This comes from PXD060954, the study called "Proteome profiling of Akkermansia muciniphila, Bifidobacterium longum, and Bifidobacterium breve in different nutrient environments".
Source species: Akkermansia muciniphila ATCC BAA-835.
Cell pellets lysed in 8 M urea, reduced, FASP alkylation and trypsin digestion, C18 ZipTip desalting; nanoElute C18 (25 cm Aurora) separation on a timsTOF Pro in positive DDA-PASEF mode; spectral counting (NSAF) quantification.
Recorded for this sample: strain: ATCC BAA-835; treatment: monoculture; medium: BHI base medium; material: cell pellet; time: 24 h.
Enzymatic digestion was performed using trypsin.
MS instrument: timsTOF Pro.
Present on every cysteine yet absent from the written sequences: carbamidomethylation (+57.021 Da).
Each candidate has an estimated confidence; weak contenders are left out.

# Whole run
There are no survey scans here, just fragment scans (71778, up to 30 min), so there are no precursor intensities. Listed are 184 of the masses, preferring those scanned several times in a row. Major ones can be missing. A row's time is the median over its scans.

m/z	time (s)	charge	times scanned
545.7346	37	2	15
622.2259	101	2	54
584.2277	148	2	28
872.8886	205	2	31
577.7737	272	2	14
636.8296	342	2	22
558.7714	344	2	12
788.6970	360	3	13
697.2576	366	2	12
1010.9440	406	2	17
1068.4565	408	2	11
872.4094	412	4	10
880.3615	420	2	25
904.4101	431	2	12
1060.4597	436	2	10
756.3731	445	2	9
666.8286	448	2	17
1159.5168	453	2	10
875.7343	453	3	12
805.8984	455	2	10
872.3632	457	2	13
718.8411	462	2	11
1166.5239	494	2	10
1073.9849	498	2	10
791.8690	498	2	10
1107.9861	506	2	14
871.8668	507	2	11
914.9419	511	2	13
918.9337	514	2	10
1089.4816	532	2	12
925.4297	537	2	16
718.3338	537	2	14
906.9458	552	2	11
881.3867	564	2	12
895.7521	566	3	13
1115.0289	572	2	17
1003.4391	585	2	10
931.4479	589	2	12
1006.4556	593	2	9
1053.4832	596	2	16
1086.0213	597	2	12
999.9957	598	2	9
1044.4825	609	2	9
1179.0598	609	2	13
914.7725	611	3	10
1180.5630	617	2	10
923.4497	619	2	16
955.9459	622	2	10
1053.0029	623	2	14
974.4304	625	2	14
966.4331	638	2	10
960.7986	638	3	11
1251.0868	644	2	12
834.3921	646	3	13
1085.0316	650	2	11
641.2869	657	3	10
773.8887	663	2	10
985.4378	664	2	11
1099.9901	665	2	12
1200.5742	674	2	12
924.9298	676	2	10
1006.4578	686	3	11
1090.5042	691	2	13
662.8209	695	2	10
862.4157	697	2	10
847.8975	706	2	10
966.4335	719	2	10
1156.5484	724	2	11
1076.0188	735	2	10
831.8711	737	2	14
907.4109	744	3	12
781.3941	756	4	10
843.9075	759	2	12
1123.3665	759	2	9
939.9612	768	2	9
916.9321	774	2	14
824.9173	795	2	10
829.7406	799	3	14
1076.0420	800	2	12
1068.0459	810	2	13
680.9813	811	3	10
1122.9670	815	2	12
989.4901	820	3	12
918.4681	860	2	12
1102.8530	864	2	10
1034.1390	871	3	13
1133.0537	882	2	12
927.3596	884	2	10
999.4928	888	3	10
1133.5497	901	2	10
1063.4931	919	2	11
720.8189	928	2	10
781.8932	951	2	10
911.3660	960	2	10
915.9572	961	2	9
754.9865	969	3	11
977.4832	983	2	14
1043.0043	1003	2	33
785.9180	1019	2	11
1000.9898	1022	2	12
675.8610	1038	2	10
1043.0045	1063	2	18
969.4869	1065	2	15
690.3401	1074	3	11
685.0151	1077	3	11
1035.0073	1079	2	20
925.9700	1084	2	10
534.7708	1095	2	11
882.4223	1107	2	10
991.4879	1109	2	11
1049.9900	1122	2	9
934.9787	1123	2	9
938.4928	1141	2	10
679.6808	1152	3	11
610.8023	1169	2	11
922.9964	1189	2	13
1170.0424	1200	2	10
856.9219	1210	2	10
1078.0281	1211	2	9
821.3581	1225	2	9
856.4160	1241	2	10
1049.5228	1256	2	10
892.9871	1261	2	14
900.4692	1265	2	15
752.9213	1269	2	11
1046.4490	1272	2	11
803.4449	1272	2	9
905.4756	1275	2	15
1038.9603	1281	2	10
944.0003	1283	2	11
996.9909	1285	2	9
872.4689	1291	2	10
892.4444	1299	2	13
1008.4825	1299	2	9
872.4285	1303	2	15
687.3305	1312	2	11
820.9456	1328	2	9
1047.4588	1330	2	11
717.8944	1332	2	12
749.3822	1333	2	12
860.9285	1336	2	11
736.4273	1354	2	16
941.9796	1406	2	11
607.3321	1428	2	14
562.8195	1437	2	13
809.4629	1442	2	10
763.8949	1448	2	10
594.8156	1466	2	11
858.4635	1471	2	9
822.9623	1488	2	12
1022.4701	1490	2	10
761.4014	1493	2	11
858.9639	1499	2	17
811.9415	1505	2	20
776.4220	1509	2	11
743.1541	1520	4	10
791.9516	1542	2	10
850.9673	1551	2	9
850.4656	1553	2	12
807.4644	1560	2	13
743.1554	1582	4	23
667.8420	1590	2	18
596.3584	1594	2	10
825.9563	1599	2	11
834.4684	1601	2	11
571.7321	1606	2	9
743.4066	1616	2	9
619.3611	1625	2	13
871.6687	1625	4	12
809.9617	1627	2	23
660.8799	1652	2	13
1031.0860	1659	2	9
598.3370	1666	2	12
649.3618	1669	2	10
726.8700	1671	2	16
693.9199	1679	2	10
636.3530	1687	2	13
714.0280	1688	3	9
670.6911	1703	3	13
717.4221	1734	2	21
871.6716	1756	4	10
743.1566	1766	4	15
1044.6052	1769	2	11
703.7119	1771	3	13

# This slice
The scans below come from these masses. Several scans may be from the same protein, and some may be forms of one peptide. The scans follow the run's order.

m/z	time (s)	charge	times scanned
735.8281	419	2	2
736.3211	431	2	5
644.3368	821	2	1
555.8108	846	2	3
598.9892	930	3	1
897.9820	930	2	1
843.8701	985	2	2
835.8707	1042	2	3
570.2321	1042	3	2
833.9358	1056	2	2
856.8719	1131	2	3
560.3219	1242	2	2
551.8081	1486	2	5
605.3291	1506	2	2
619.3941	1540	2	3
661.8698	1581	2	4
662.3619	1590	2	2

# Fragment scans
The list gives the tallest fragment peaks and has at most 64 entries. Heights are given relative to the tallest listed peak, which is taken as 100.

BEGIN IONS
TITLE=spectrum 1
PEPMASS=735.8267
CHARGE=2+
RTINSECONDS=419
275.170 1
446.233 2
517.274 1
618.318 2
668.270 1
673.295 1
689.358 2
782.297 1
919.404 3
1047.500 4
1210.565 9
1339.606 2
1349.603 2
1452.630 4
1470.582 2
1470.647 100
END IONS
Peak labels: 275.170 is y3 +GAK, 446.233 is y5 +GN, 517.274 is y6 +A, 618.318 is y7 +T, 689.358 is y8 +A, 919.404 is y10 +DD, 1047.500 is y11 +K, 1210.565 is y12 +Y, 1339.606 is y13 +E, 782.297 is b6, 1470.647 is precursor
Candidates:
- MEYKDDATAGNGAK, probability 0.99
Source protein: Phosphoribosylaminoimidazole-succinocarboxamide synthase (purC, B2UP00)

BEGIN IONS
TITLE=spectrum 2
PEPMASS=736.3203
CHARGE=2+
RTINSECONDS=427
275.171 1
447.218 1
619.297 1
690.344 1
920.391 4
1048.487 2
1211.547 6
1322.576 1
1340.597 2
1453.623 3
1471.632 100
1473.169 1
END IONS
Relative to scan 1, this peptide measures about 0.99 Da heavier. Recurring here: that scan's y3. Shifted by that mass: scan 1's y5 to 447.218, y7 to 619.297, y8 to 690.344, y10 to 920.391, y11 to 1048.487.
Peak labels: 275.171 is y3 +GAK, 447.218 is y5 +GN(deam), 619.297 is y7 +TA, 690.344 is y8 +A, 920.391 is y10 +DD, 1048.487 is y11 +K, 1211.547 is y12 +Y, 1340.597 is y13 +E, 1322.576 is y13-H2O, 1471.632 is precursor
Candidates:
- MEYKDDATAGN(deam)GAK, probability 0.95
Source protein: Phosphoribosylaminoimidazole-succinocarboxamide synthase (purC, B2UP00)

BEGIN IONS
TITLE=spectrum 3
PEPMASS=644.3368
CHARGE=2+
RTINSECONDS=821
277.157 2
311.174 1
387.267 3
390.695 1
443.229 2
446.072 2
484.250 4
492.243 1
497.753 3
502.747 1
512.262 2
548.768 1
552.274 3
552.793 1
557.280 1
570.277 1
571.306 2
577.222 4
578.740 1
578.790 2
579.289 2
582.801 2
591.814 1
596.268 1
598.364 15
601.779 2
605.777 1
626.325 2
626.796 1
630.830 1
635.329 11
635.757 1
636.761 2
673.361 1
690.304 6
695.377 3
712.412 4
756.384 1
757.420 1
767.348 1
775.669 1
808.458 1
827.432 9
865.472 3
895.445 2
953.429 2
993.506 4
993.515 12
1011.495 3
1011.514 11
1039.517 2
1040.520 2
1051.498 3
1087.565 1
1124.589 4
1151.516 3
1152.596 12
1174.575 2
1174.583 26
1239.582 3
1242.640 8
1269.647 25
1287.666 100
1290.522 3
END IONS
Peak labels: 387.267 is y3 +VLR, 598.364 is y5 +PN, 712.412 is y6 +N, 827.432 is y7 +D, 1011.514 is y9 +T(-h2o)T, 1174.583 is y10 +Y, 277.157 is b2 +LY, 690.304 is b6, 695.377 is y6-NH3, 993.515 is y9-H2O, 497.753 is y9-NH3²⁺, 578.790 is y10-H2O²⁺, 579.289 is y10-NH3²⁺, 443.229 is b4-H2O, 635.329 is precursor-H2O²⁺, 1287.666 is precursor
Candidates:
- LYT(-h2o)TDNPNVLR, probability 0.50
- LYTT(-h2o)DNPNVLR, probability 0.40
These differ only in where the modification sits.
Source protein: Phosphoribosylaminoimidazole-succinocarboxamide synthase (purC, B2UP00)

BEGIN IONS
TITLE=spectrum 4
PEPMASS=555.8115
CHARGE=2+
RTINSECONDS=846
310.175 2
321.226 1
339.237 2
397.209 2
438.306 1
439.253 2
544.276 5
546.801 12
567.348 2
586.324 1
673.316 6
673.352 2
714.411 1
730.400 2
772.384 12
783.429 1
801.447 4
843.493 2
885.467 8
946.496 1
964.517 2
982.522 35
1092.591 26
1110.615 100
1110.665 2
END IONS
Peak labels: 310.175 is y2 +YK, 397.209 is y3 +S, 544.276 is y4 +F, 673.316 is y5 +E, 772.384 is y6 +V, 885.467 is y7 +I, 982.522 is y8 +P, 339.237 is b3 +KPI, 438.306 is b4 +V, 567.348 is b5 +E, 714.411 is b6 +F, 801.447 is b7 +S, 964.517 is b8 +Y, 321.226 is b3-H2O, 946.496 is b8-H2O, 546.801 is precursor-H2O²⁺, 1110.615 is precursor, 439.253 is int PIVE, 586.324 is int PIVEF, 673.352 is int PIVEFS
Candidates:
- KPIVEFSYK, probability 0.99
Source protein: Phosphoribosylaminoimidazole-succinocarboxamide synthase (purC, B2UP00)

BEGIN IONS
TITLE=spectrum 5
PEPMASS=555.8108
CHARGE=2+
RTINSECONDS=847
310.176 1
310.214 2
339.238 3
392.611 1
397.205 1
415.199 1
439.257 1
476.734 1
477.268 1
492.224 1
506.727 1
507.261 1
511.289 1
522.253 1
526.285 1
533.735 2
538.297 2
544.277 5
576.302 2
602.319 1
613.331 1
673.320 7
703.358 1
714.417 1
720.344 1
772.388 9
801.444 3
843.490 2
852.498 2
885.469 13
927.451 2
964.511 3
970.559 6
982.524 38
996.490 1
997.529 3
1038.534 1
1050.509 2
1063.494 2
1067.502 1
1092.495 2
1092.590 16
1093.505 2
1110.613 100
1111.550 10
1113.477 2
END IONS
The same precursor as scan 4 and at about the same time. The peaks in common include that scan's b8, y2, y3, y4, y5, y6, y7 and y8.
Peak labels: 310.176 is y2 +YK, 397.205 is y3 +S, 544.277 is y4 +F, 673.320 is y5 +E, 772.388 is y6 +V, 885.469 is y7 +I, 982.524 is y8 +P, 339.238 is b3 +KPI, 714.417 is b6 +VEF, 801.444 is b7 +S, 964.511 is b8 +Y, 1110.613 is precursor, 310.214 is int PIV, 439.257 is int PIVE
Candidates:
- KPIVEFSYK, probability 0.99
Source protein: Phosphoribosylaminoimidazole-succinocarboxamide synthase (purC, B2UP00)

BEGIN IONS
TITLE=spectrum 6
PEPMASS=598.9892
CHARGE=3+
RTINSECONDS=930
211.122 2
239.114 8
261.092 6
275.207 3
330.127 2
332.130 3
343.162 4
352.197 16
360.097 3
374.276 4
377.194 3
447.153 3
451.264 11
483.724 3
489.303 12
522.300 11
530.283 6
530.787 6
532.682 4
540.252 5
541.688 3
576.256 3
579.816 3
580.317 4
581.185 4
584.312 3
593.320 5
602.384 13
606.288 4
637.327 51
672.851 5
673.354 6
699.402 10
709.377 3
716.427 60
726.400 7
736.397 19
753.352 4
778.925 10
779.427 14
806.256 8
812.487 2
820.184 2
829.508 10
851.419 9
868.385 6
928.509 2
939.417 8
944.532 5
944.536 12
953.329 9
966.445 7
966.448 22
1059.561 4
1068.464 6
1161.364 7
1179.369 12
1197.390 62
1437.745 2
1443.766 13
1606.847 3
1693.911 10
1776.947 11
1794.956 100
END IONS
Peak labels: 275.207 is y2 +KK, 374.276 is y3 +V, 489.303 is y4 +D, 602.384 is y5 +I, 716.427 is y6 +N, 829.508 is y7 +I, 944.536 is y8 +D, 1059.561 is y9 +D, 530.283 is y9²⁺, 579.816 is y10²⁺ +V, 672.851 is y12²⁺ +AD, 1443.766 is y13 +V, 778.925 is y14²⁺ +L, 1693.911 is y15 +H, 239.114 is b2 +TH, 352.197 is b3 +L, 451.264 is b4 +V, 522.300 is b5 +A, 637.327 is b6 +D, 736.397 is b7 +V, 851.419 is b8 +D, 966.448 is b9 +D, 483.724 is b9²⁺, 699.402 is y6-NH3, 812.487 is y7-NH3, 593.320 is precursor-NH3³⁺, 1794.956 is precursor, 330.127 is int DVD, 343.162 is int DIN, 530.787 is y9²⁺ 13C, 673.354 is y12²⁺ 13C, 779.427 is y14²⁺ 13C
Candidates:
- THLVADVDDINIDVKK, probability 0.99
Source protein: Phosphoribosylaminoimidazole-succinocarboxamide synthase (purC, B2UP00)

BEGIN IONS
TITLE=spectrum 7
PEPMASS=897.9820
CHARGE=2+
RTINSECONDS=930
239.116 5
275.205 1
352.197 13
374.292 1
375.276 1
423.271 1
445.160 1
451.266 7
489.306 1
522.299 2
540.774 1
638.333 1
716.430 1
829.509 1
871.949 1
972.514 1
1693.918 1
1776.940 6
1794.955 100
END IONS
The same neutral mass as scan 6, in a different charge state and at about the same time. Recurring here: scan 6's b3, b4, b5, y2, y4, y6, y7 and y15.
Peak labels: 275.205 is y2 +KK, 489.306 is y4 +DV, 716.430 is y6 +NI, 829.509 is y7 +I, 1693.918 is y15, 239.116 is b2 +TH, 352.197 is b3 +L, 451.266 is b4 +V, 522.299 is b5 +A, 423.271 is a4, 1794.955 is precursor
Candidates:
- THLVADVDDINIDVKK, probability 0.99
Source protein: Phosphoribosylaminoimidazole-succinocarboxamide synthase (purC, B2UP00)

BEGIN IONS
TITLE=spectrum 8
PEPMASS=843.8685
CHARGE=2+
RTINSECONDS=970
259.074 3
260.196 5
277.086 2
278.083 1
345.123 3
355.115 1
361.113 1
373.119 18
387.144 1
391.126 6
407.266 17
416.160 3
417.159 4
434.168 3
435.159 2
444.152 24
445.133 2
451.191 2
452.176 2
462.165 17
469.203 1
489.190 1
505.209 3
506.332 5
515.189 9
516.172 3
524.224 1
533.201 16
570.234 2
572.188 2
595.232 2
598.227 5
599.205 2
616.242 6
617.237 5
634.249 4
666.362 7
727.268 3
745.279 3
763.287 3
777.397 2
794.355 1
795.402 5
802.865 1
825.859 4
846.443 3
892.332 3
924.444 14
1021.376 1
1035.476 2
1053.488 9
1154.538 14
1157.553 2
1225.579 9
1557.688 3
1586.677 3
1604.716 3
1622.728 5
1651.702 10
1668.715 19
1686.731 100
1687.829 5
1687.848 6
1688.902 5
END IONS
Peak labels: 260.196 is y2 +LK, 407.266 is y3 +F, 506.332 is y4 +V, 666.362 is y5 +C, 795.402 is y6 +E, 924.444 is y7 +E, 1053.488 is y8 +E, 1154.538 is y9 +T, 1225.579 is y10 +A, 1557.688 is y13 +M(ox)NA, 277.086 is b2 +EM(ox), 391.126 is b3 +N, 462.165 is b4 +A, 533.201 is b5 +A, 634.249 is b6 +T, 763.287 is b7 +E, 892.332 is b8 +E, 1021.376 is b9 +E, 777.397 is y6-H2O, 1035.476 is y8-H2O, 259.074 is b2-H2O, 373.119 is b3-H2O, 444.152 is b4-H2O, 445.133 is b4-NH3, 469.203 is b5-CH4SO, 515.189 is b5-H2O, 516.172 is b5-NH3, 616.242 is b6-H2O, 745.279 is b7-H2O, 434.168 is a4, 505.209 is a5, 1686.731 is precursor
Candidates:
- EM(ox)NAATEEECVFLK, probability 0.99
Source protein: Phosphoribosylaminoimidazole-succinocarboxamide synthase (purC, B2UP00)

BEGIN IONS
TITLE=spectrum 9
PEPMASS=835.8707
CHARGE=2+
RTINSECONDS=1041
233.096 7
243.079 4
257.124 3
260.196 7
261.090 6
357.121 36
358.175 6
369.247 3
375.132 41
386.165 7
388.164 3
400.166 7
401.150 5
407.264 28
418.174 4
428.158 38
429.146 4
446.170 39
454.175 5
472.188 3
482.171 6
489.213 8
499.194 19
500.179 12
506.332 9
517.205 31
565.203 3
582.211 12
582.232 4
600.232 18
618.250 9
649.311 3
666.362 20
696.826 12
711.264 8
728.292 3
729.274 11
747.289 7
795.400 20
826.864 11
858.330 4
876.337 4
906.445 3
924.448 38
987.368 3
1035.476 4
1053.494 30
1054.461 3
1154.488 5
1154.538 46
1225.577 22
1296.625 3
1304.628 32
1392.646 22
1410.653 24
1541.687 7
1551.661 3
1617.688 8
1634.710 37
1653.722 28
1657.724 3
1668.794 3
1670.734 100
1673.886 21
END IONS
Compared with scan 8, this peptide measures about 16.00 Da lighter. Shared peaks include that scan's y3, y4, y5, y6, y7, y8, y9 and y10. Moved by the same mass: scan 8's b2 to 261.090, b3 to 375.132, b4 to 446.170, b5 to 517.205, b6 to 618.250.
Peak labels: 260.196 is y2 +LK, 407.264 is y3 +F, 506.332 is y4 +V, 666.362 is y5 +C, 795.400 is y6 +E, 924.448 is y7 +E, 1053.494 is y8 +E, 1154.538 is y9 +T, 1225.577 is y10 +A, 1296.625 is y11 +A, 1410.653 is y12 +N, 1541.687 is y13 +M, 261.090 is b2 +EM, 375.132 is b3 +N, 446.170 is b4 +A, 517.205 is b5 +A, 618.250 is b6 +T, 747.289 is b7 +E, 876.337 is b8 +E, 906.445 is y7-H2O, 1035.476 is y8-H2O, 1392.646 is y12-H2O, 696.826 is y12-H2O²⁺, 243.079 is b2-H2O, 357.121 is b3-H2O, 428.158 is b4-H2O, 429.146 is b4-NH3, 499.194 is b5-H2O, 500.179 is b5-NH3, 729.274 is b7-H2O, 858.330 is b8-H2O, 987.368 is b9-H2O, 233.096 is a2, 418.174 is a4, 489.213 is a5, 826.864 is precursor-H2O²⁺, 1670.734 is precursor, 257.124 is int NAA, 388.164 is int MNAA
Candidates:
- EMNAATEEECVFLK, probability 0.99
Source protein: Phosphoribosylaminoimidazole-succinocarboxamide synthase (purC, B2UP00)

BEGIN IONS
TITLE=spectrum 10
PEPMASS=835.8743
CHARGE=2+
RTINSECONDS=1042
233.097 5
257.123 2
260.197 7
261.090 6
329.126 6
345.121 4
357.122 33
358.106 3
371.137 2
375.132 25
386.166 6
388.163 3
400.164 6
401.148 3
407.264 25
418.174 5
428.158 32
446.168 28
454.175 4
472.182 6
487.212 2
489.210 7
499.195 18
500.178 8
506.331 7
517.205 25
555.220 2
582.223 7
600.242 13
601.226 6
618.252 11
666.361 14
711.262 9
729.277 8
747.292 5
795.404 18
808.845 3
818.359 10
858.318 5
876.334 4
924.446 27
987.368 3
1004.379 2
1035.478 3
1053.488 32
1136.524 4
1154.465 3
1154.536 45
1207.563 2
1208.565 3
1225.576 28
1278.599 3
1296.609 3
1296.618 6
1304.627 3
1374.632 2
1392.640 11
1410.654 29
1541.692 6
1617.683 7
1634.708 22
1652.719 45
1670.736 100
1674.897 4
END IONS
Same precursor as scan 9 and at about the same time. Recurring here: that scan's y6, y7, y8, y9, y10, y11, y12 and y13.
Peak labels: 260.197 is y2 +LK, 407.264 is y3 +F, 506.331 is y4 +V, 666.361 is y5 +C, 795.404 is y6 +E, 924.446 is y7 +E, 1053.488 is y8 +E, 1154.536 is y9 +T, 1225.576 is y10 +A, 1296.618 is y11 +A, 1410.654 is y12 +N, 1541.692 is y13 +M, 261.090 is b2 +EM, 375.132 is b3 +N, 446.168 is b4 +A, 517.205 is b5 +A, 618.252 is b6 +T, 747.292 is b7 +E, 876.334 is b8 +E, 1035.478 is y8-H2O, 1136.524 is y9-H2O, 1207.563 is y10-H2O, 1278.599 is y11-H2O, 1392.640 is y12-H2O, 357.122 is b3-H2O, 358.106 is b3-NH3, 428.158 is b4-H2O, 499.195 is b5-H2O, 500.178 is b5-NH3, 600.242 is b6-H2O, 601.226 is b6-NH3, 729.277 is b7-H2O, 858.318 is b8-H2O, 987.368 is b9-H2O, 233.097 is a2, 418.174 is a4, 489.210 is a5, 1670.736 is precursor, 257.123 is int NAA, 388.163 is int MNAA, 1208.565 is y10-H2O 13C
Candidates:
- EMNAATEEECVFLK, probability 0.99
Source protein: Phosphoribosylaminoimidazole-succinocarboxamide synthase (purC, B2UP00)

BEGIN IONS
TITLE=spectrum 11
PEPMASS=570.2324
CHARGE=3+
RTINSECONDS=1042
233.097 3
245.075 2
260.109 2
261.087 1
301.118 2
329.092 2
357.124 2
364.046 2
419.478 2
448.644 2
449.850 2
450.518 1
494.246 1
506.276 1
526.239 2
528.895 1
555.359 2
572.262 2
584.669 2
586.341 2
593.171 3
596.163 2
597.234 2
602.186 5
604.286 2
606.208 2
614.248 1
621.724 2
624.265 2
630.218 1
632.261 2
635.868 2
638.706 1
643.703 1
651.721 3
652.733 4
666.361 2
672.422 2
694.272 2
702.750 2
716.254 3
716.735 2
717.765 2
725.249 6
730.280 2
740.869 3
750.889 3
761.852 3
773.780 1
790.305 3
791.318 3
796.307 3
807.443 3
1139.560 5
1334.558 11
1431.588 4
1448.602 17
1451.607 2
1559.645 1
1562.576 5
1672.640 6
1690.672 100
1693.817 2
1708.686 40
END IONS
Peak labels: 666.361 is y5, 632.261 is y10²⁺, 1334.558 is y11 +A, 1448.602 is y12 +N, 261.087 is b2 +EM, 1562.576 is b13, 1431.588 is y12-NH3, 357.124 is b3-H2O, 233.097 is a2, 1708.686 is precursor
Candidates:
- EMNAATEEECVFLK with a calcium ion in place of two protons (+37.947 Da) (unlocalised), probability 0.40
- other, probability 0.60
Source protein: Phosphoribosylaminoimidazole-succinocarboxamide synthase (purC, B2UP00), if the peptide is right

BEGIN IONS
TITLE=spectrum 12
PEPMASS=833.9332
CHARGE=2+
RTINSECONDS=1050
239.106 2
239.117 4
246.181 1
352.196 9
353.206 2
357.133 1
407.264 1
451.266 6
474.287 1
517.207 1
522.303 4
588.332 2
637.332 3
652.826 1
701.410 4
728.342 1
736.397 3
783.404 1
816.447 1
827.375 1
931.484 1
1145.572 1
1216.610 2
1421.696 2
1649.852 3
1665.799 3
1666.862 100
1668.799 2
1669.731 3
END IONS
Relative to scan 6, this peptide measures about 128.09 Da lighter. The peaks in common include scan 6's b2, b3, b4, b5, b6 and b7. Moved by the same mass: that scan's y3 to 246.181 (y2 here), y5 to 474.287 (y4 here), y6 to 588.332 (y5 here), y7 to 701.410 (y6 here), y8 to 816.447 (y7 here).
Peak labels: 246.181 is y2 +VK, 474.287 is y4 +ID, 588.332 is y5 +N, 701.410 is y6 +I, 816.447 is y7 +D, 931.484 is y8 +D, 1145.572 is y10 +DV, 1216.610 is y11 +A, 783.404 is y14²⁺ +HLV, 239.117 is b2 +TH, 352.196 is b3 +L, 451.266 is b4 +V, 522.303 is b5 +A, 637.332 is b6 +D, 736.397 is b7 +V, 1421.696 is b13, 1666.862 is precursor
Candidates:
- THLVADVDDINIDVK, probability 0.99
Source protein: Phosphoribosylaminoimidazole-succinocarboxamide synthase (purC, B2UP00)

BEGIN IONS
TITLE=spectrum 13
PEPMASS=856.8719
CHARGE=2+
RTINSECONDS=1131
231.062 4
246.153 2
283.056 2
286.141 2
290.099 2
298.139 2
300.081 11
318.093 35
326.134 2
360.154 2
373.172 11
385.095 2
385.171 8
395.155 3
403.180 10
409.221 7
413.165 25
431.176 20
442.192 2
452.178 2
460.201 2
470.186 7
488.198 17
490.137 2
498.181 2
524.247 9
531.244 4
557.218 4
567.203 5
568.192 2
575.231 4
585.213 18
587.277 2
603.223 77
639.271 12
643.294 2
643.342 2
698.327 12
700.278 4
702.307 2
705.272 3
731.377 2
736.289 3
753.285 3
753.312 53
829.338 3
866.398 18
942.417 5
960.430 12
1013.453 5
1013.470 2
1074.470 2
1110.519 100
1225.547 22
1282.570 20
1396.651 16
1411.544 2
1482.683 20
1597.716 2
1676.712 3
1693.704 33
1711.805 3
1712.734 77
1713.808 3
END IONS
Peak labels: 246.153 is y2 +AR, 409.221 is y3 +Y, 524.247 is y4 +D, 639.271 is y5 +D, 753.312 is y6 +N, 866.398 is y7 +I, 1013.470 is y8 +F, 1110.519 is y9 +P, 1225.547 is y10 +D, 1282.570 is y11 +G, 698.327 is y12²⁺ +L, 1482.683 is y13 +S, 1597.716 is y14 +D, 231.062 is b2 +DD, 318.093 is b3 +S, 431.176 is b4 +L, 488.198 is b5 +G, 603.223 is b6 +D, 700.278 is b7 +P, 960.430 is b9 +FI, 1074.470 is b10 +N, 736.289 is y6-NH3, 300.081 is b3-H2O, 413.165 is b4-H2O, 470.186 is b5-H2O, 585.213 is b6-H2O, 829.338 is b8-H2O, 942.417 is b9-H2O, 290.099 is a3, 403.180 is a4, 460.201 is a5, 575.231 is a6, 1712.734 is precursor, 286.141 is int LGD, 360.154 is int DPF, 373.172 is int DSLG, 587.277 is int PFIND, 702.307 is int PFINDD
Candidates:
- DDSLGDPFINDDYAR, probability 0.99
Source protein: Phosphoribosylaminoimidazole-succinocarboxamide synthase (purC, B2UP00)

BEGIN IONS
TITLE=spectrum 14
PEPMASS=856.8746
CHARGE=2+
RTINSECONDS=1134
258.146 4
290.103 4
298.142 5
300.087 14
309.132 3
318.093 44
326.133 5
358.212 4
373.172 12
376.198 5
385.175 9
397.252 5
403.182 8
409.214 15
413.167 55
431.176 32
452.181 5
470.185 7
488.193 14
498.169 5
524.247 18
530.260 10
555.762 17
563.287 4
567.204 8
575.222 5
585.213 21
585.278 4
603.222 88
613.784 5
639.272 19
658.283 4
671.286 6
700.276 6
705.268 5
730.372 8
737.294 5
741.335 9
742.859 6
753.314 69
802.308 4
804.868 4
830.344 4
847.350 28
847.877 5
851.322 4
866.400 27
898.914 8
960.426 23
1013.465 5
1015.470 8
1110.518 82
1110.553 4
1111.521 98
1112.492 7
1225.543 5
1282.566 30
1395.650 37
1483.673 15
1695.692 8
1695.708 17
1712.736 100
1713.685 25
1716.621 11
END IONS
The same precursor as scan 13 and at about the same time. Recurring here: scan 13's y4, y5, y6, y7, y8, y9, y10 and y11.
Peak labels: 409.214 is y3 +YAR, 524.247 is y4 +D, 639.272 is y5 +D, 753.314 is y6 +N, 866.400 is y7 +I, 1013.465 is y8 +F, 1110.518 is y9 +P, 555.762 is y9²⁺, 1225.543 is y10 +D, 1282.566 is y11 +G, 1395.650 is y12 +L, 318.093 is b3 +DDS, 431.176 is b4 +L, 488.193 is b5 +G, 603.222 is b6 +D, 700.276 is b7 +P, 847.350 is b8 +F, 960.426 is b9 +I, 413.167 is b4-H2O, 470.185 is b5-H2O, 585.213 is b6-H2O, 403.182 is a4, 1712.736 is precursor, 258.146 is int SLG, 358.212 is int PFI, 373.172 is int DSLG, 1111.521 is y9 13C
Candidates:
- DDSLGDPFINDDYAR, probability 0.99
Source protein: Phosphoribosylaminoimidazole-succinocarboxamide synthase (purC, B2UP00)

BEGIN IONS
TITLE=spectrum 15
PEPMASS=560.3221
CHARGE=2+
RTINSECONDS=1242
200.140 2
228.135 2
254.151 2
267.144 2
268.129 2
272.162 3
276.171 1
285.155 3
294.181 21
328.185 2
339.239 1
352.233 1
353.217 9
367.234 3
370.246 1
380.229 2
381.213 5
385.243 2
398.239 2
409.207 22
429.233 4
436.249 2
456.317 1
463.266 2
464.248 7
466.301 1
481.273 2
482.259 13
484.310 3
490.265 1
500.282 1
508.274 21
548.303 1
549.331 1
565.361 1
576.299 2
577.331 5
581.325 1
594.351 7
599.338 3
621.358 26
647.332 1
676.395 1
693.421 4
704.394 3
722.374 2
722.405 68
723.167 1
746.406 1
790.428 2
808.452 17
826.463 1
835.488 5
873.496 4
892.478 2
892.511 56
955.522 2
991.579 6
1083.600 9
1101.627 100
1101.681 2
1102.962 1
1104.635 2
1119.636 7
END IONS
Peak labels: 294.181 is y2 +FK, 409.207 is y3 +D, 508.274 is y4 +V, 621.358 is y5 +L, 722.405 is y6 +T, 835.488 is y7 +L, 892.511 is y8 +G, 991.579 is y9 +V, 228.135 is b2 +QV, 285.155 is b3 +G, 398.239 is b4 +L, 826.463 is b8, 276.171 is y2-H2O, 490.265 is y4-H2O, 704.394 is y6-H2O, 267.144 is b3-H2O, 268.129 is b3-NH3, 380.229 is b4-H2O, 381.213 is b4-NH3, 481.273 is b5-H2O, 482.259 is b5-NH3, 693.421 is b7-H2O, 808.452 is b8-H2O, 955.522 is b9-H2O, 200.140 is a2, 370.246 is a4, 1119.636 is precursor, 254.151 is int GLT-H2O, 272.162 is int GLT, 328.185 is int LVD, 385.243 is int GLTL, 429.233 is int TLVD
Candidates:
- QVGLTLVDFK, probability 0.99
Source protein: Phosphoribosylaminoimidazole-succinocarboxamide synthase (purC, B2UP00)

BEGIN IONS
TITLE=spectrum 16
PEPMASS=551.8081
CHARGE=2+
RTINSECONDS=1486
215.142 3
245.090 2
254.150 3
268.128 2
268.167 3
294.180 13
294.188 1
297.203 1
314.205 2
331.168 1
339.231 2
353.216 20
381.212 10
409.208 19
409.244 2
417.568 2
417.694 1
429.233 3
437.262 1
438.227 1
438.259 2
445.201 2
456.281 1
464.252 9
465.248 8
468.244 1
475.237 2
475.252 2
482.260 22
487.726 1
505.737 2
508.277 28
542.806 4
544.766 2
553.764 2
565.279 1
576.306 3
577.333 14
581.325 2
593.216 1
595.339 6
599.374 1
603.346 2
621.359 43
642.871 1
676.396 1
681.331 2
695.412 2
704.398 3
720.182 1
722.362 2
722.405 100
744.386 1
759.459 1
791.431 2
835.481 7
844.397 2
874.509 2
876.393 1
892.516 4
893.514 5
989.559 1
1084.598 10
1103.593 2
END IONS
Relative to scan 15, the neutral mass is about 17.03 Da lighter. The peaks in common include scan 15's y2, y3, y4, y5, y6, y7 and y8. Shifted by that mass: scan 15's b3 to 268.128, b4 to 381.212.
Peak labels: 294.180 is y2 +FK, 409.208 is y3 +D, 508.277 is y4 +V, 621.359 is y5 +L, 722.405 is y6 +T, 835.481 is y7 +L, 892.516 is y8 +G, 268.128 is b3 +(pyro)-QVG, 381.212 is b4 +L, 482.260 is b5 +T, 595.339 is b6 +L, 603.346 is y5-H2O, 704.398 is y6-H2O, 409.244 is y7-H2O²⁺, 874.509 is y8-H2O, 464.252 is b5-H2O, 577.333 is b6-H2O, 676.396 is b7-H2O, 791.431 is b8-H2O, 353.216 is a4, 542.806 is precursor-H2O²⁺, 314.205 is int TLV, 429.233 is int TLVD, 475.252 is int LVDF
Candidates:
- (pyro)-QVGLTLVDFK, probability 0.99
Source protein: Phosphoribosylaminoimidazole-succinocarboxamide synthase (purC, B2UP00)

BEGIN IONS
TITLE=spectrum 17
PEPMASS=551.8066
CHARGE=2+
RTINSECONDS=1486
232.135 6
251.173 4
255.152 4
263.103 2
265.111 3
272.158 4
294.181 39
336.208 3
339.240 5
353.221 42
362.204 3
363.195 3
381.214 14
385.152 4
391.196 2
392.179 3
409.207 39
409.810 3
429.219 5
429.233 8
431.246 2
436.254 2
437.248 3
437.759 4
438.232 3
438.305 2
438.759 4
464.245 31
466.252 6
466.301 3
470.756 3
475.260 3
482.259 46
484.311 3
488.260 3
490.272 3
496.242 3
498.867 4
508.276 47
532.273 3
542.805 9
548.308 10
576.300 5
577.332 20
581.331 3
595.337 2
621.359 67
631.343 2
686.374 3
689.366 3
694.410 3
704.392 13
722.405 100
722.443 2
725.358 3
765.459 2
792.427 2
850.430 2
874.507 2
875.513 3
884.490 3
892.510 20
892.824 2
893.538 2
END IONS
The same precursor as scan 16 and at about the same time. Recurring here: scan 16's b5, b6, y2, y3, y4, y5, y6 and y8.
Peak labels: 294.181 is y2 +FK, 409.207 is y3 +D, 508.276 is y4 +V, 621.359 is y5 +L, 722.405 is y6 +T, 892.510 is y8 +GL, 381.214 is b4, 482.259 is b5 +T, 595.337 is b6 +L, 694.410 is b7 +V, 391.196 is y3-H2O, 392.179 is y3-NH3, 704.392 is y6-H2O, 874.507 is y8-H2O, 464.245 is b5-H2O, 577.332 is b6-H2O, 542.805 is precursor-H2O²⁺, 263.103 is int DF, 272.158 is int GLT, 429.233 is int TLVD
Candidates:
- (pyro)-QVGLTLVDFK, probability 0.99
Source protein: Phosphoribosylaminoimidazole-succinocarboxamide synthase (purC, B2UP00)

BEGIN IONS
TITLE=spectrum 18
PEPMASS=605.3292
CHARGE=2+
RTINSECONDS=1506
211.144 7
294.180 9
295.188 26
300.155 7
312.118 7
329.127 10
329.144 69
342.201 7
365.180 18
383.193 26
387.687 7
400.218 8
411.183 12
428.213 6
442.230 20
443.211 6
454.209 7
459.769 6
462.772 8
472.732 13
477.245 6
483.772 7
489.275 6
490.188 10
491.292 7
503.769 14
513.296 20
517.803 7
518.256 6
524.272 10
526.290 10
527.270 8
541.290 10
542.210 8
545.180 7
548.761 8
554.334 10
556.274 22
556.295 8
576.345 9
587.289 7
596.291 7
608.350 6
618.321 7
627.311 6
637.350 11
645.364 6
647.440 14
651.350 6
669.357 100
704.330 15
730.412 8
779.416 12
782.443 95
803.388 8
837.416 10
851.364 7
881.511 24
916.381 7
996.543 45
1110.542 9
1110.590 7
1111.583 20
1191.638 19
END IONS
Peak labels: 294.180 is y2 +FK, 556.274 is y4 +DF, 669.357 is y5 +I, 782.443 is y6 +L, 881.511 is y7 +V, 996.543 is y8 +D, 1110.590 is y9 +N, 329.144 is b3 +VND, 428.213 is b4 +V, 541.290 is b5 +L, 651.350 is y5-H2O, 312.118 is b3-NH3, 411.183 is b4-NH3, 524.272 is b5-NH3, 637.350 is b6-NH3, 400.218 is a4, 342.201 is int LID, 442.230 is int NDVL
Candidates:
- VNDVLIDFFK, probability 0.99
Source protein: Phosphoribosylaminoimidazole-succinocarboxamide synthase (purC, B2UP00)

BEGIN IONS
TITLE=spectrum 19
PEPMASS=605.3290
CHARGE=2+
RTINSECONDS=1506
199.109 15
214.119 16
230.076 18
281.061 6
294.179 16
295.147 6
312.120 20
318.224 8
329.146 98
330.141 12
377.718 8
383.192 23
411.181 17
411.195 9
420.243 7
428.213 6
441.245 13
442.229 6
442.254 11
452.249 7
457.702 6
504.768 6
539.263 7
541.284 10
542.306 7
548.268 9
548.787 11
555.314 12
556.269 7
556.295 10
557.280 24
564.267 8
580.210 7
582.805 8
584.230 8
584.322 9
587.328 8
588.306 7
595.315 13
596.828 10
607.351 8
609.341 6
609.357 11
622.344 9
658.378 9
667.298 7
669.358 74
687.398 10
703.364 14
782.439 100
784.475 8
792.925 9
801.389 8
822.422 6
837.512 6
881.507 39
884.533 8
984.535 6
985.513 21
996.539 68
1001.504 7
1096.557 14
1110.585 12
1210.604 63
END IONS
The same precursor as scan 18 and at about the same time. Shared peaks include scan 18's b4, y2, y4, y5, y6, y7, y8 and y9.
Peak labels: 294.179 is y2 +FK, 441.245 is y3 +F, 556.269 is y4 +D, 669.358 is y5 +I, 782.439 is y6 +L, 881.507 is y7 +V, 996.539 is y8 +D, 1110.585 is y9 +N, 214.119 is b2 +VN, 329.146 is b3 +D, 428.213 is b4 +V, 312.120 is b3-NH3, 411.181 is b4-NH3, 596.828 is precursor-NH3²⁺, 230.076 is int ND, 442.229 is int NDVL
Candidates:
- VNDVLIDFFK, probability 0.99
Source protein: Phosphoribosylaminoimidazole-succinocarboxamide synthase (purC, B2UP00)

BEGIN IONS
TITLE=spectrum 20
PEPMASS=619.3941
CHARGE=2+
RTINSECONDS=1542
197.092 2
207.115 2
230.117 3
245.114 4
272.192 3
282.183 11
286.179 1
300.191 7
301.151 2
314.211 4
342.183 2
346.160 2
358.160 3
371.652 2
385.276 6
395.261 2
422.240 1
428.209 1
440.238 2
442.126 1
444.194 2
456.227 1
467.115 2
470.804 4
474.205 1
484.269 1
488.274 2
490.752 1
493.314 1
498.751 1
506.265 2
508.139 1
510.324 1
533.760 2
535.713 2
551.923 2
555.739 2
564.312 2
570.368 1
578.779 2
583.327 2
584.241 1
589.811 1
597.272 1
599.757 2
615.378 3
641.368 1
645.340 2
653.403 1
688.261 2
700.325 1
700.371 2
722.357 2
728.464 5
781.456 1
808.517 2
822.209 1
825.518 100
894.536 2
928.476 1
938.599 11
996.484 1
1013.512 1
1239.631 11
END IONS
Peak labels: 615.378 is y5, 728.464 is y6 +L, 825.518 is y7 +P, 938.599 is y8 +L, 300.191 is b3 +VSI, 510.324 is b5 +LP, 282.183 is b3-H2O, 395.261 is b4-H2O, 272.192 is a3
Candidates:
- VSILPLEVIVR, probability 0.90
Source protein: Phosphoribosylaminoimidazole-succinocarboxamide synthase (purC, B2UP00)

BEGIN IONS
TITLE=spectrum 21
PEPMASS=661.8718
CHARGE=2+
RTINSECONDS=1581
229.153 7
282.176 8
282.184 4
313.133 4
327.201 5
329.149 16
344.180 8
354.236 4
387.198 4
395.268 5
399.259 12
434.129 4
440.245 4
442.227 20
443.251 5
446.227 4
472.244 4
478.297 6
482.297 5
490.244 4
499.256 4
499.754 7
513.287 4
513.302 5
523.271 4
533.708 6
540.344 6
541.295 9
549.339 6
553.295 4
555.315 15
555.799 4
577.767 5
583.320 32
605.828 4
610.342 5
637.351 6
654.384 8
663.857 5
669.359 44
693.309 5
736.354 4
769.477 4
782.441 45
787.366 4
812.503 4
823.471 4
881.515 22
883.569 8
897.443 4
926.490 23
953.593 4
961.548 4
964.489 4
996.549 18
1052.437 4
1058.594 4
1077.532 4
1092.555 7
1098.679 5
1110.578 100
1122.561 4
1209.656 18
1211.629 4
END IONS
Relative to scan 18, this peptide measures about 113.09 Da heavier. Shared peaks include scan 18's y5, y6, y7, y8 and y9. Moved by the same mass: scan 18's b3 to 442.227 (b4 here), b4 to 541.295 (b5 here), b5 to 654.384 (b6 here).
Peak labels: 669.359 is y5, 782.441 is y6 +L, 881.515 is y7 +V, 996.549 is y8 +D, 1110.578 is y9 +N, 555.799 is y9²⁺, 1209.656 is y10 +V, 327.201 is b3 +IVN, 442.227 is b4 +D, 541.295 is b5 +V, 654.384 is b6 +L, 1092.555 is y9-H2O, 637.351 is b6-NH3, 513.302 is a5
Candidates:
- IVNDVLIDFFK, probability 0.99
Source protein: Phosphoribosylaminoimidazole-succinocarboxamide synthase (purC, B2UP00)

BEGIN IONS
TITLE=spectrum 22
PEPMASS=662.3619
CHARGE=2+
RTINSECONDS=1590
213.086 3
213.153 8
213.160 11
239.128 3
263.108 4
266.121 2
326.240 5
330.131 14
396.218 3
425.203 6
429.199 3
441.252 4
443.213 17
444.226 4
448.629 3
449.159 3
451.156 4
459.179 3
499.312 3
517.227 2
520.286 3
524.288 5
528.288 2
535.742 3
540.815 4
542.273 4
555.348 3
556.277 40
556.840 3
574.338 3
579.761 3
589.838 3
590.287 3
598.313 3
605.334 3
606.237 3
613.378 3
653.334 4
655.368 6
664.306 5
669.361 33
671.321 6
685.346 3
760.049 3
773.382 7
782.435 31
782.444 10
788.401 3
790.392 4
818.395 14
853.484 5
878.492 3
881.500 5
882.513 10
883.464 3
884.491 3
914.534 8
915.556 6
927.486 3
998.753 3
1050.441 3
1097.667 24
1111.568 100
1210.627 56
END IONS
Compared with scan 21, this peptide measures about 0.98 Da heavier. Recurring here: that scan's y5, y6 and y7. Shifted by that mass: that scan's b4 to 443.213, b5 to 542.273, b6 to 655.368, y9 to 1111.568, y10 to 1210.627.
Peak labels: 441.252 is y3 +FFK, 556.277 is y4 +D, 669.361 is y5 +I, 782.444 is y6 +L, 881.500 is y7 +V, 1111.568 is y9 +N(deam)D, 1210.627 is y10 +V, 213.160 is b2 +IV, 443.213 is b4 +N(deam)D, 542.273 is b5 +V, 655.368 is b6 +L, 883.464 is b8 +ID, 425.203 is b4-H2O, 330.131 is int VN(deam)D, 429.199 is int VN(deam)DV
Candidates:
- IVN(deam)DVLIDFFK, probability 0.98
Source protein: Phosphoribosylaminoimidazole-succinocarboxamide synthase (purC, B2UP00)

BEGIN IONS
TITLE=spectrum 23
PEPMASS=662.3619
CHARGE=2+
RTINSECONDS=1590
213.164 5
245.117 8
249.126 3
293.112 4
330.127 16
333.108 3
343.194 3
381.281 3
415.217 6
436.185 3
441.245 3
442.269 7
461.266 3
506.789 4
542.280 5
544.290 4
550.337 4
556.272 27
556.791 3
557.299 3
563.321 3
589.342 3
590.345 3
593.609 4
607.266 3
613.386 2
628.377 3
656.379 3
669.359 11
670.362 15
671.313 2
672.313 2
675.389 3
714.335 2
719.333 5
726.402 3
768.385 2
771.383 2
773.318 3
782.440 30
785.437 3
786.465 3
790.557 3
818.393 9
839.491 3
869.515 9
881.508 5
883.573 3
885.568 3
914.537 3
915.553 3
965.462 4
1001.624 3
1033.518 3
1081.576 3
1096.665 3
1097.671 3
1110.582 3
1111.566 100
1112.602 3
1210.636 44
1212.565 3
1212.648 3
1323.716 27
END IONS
Same precursor as scan 22 and at about the same time. Recurring here: that scan's b5, y3, y4, y5, y6, y7, y9 and y10.
Peak labels: 441.245 is y3 +FFK, 556.272 is y4 +D, 669.359 is y5 +I, 782.440 is y6 +L, 881.508 is y7 +V, 1111.566 is y9 +N(deam)D, 1210.636 is y10 +V, 542.280 is b5, 1323.716 is precursor, 330.127 is int VN(deam)D
Candidates:
- IVN(deam)DVLIDFFK, probability 0.98
Source protein: Phosphoribosylaminoimidazole-succinocarboxamide synthase (purC, B2UP00)

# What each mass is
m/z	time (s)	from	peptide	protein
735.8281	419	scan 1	MEYKDDATAGNGAK	purC
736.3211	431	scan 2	MEYKDDATAGN(deam)GAK	purC
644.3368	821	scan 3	LYT(-h2o)TDNPNVLR (site uncertain)	purC
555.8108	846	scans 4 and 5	KPIVEFSYK	purC
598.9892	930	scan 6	THLVADVDDINIDVKK	purC
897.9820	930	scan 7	THLVADVDDINIDVKK	purC
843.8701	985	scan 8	EM(ox)NAATEEECVFLK	purC
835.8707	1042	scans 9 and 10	EMNAATEEECVFLK	purC
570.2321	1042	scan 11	EMNAATEEECVFLK and a calcium ion in place of two protons (+37.947 Da), position not fixed by the fragments (only a guess)	purC, if the peptide is right
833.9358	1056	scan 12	THLVADVDDINIDVK	purC
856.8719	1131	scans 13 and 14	DDSLGDPFINDDYAR	purC
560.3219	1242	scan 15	QVGLTLVDFK	purC
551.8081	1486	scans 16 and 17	(pyro)-QVGLTLVDFK	purC
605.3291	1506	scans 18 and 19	VNDVLIDFFK	purC
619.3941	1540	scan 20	VSILPLEVIVR	purC
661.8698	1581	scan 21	IVNDVLIDFFK	purC
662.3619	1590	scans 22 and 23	IVN(deam)DVLIDFFK	purC

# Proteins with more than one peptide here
- Scans 1, 2, 3, 4, 5, 6, 7, 8, 9, 10, 12, 13, 14, 15, 16, 17, 18, 19, 20, 21, 22 and 23: 11 peptides of Phosphoribosylaminoimidazole-succinocarboxamide synthase (purC, B2UP00). These scans cover residues 12-36, 65-91, 112-149 and 154-174 of its 236 residues. Scan 11 may belong here too.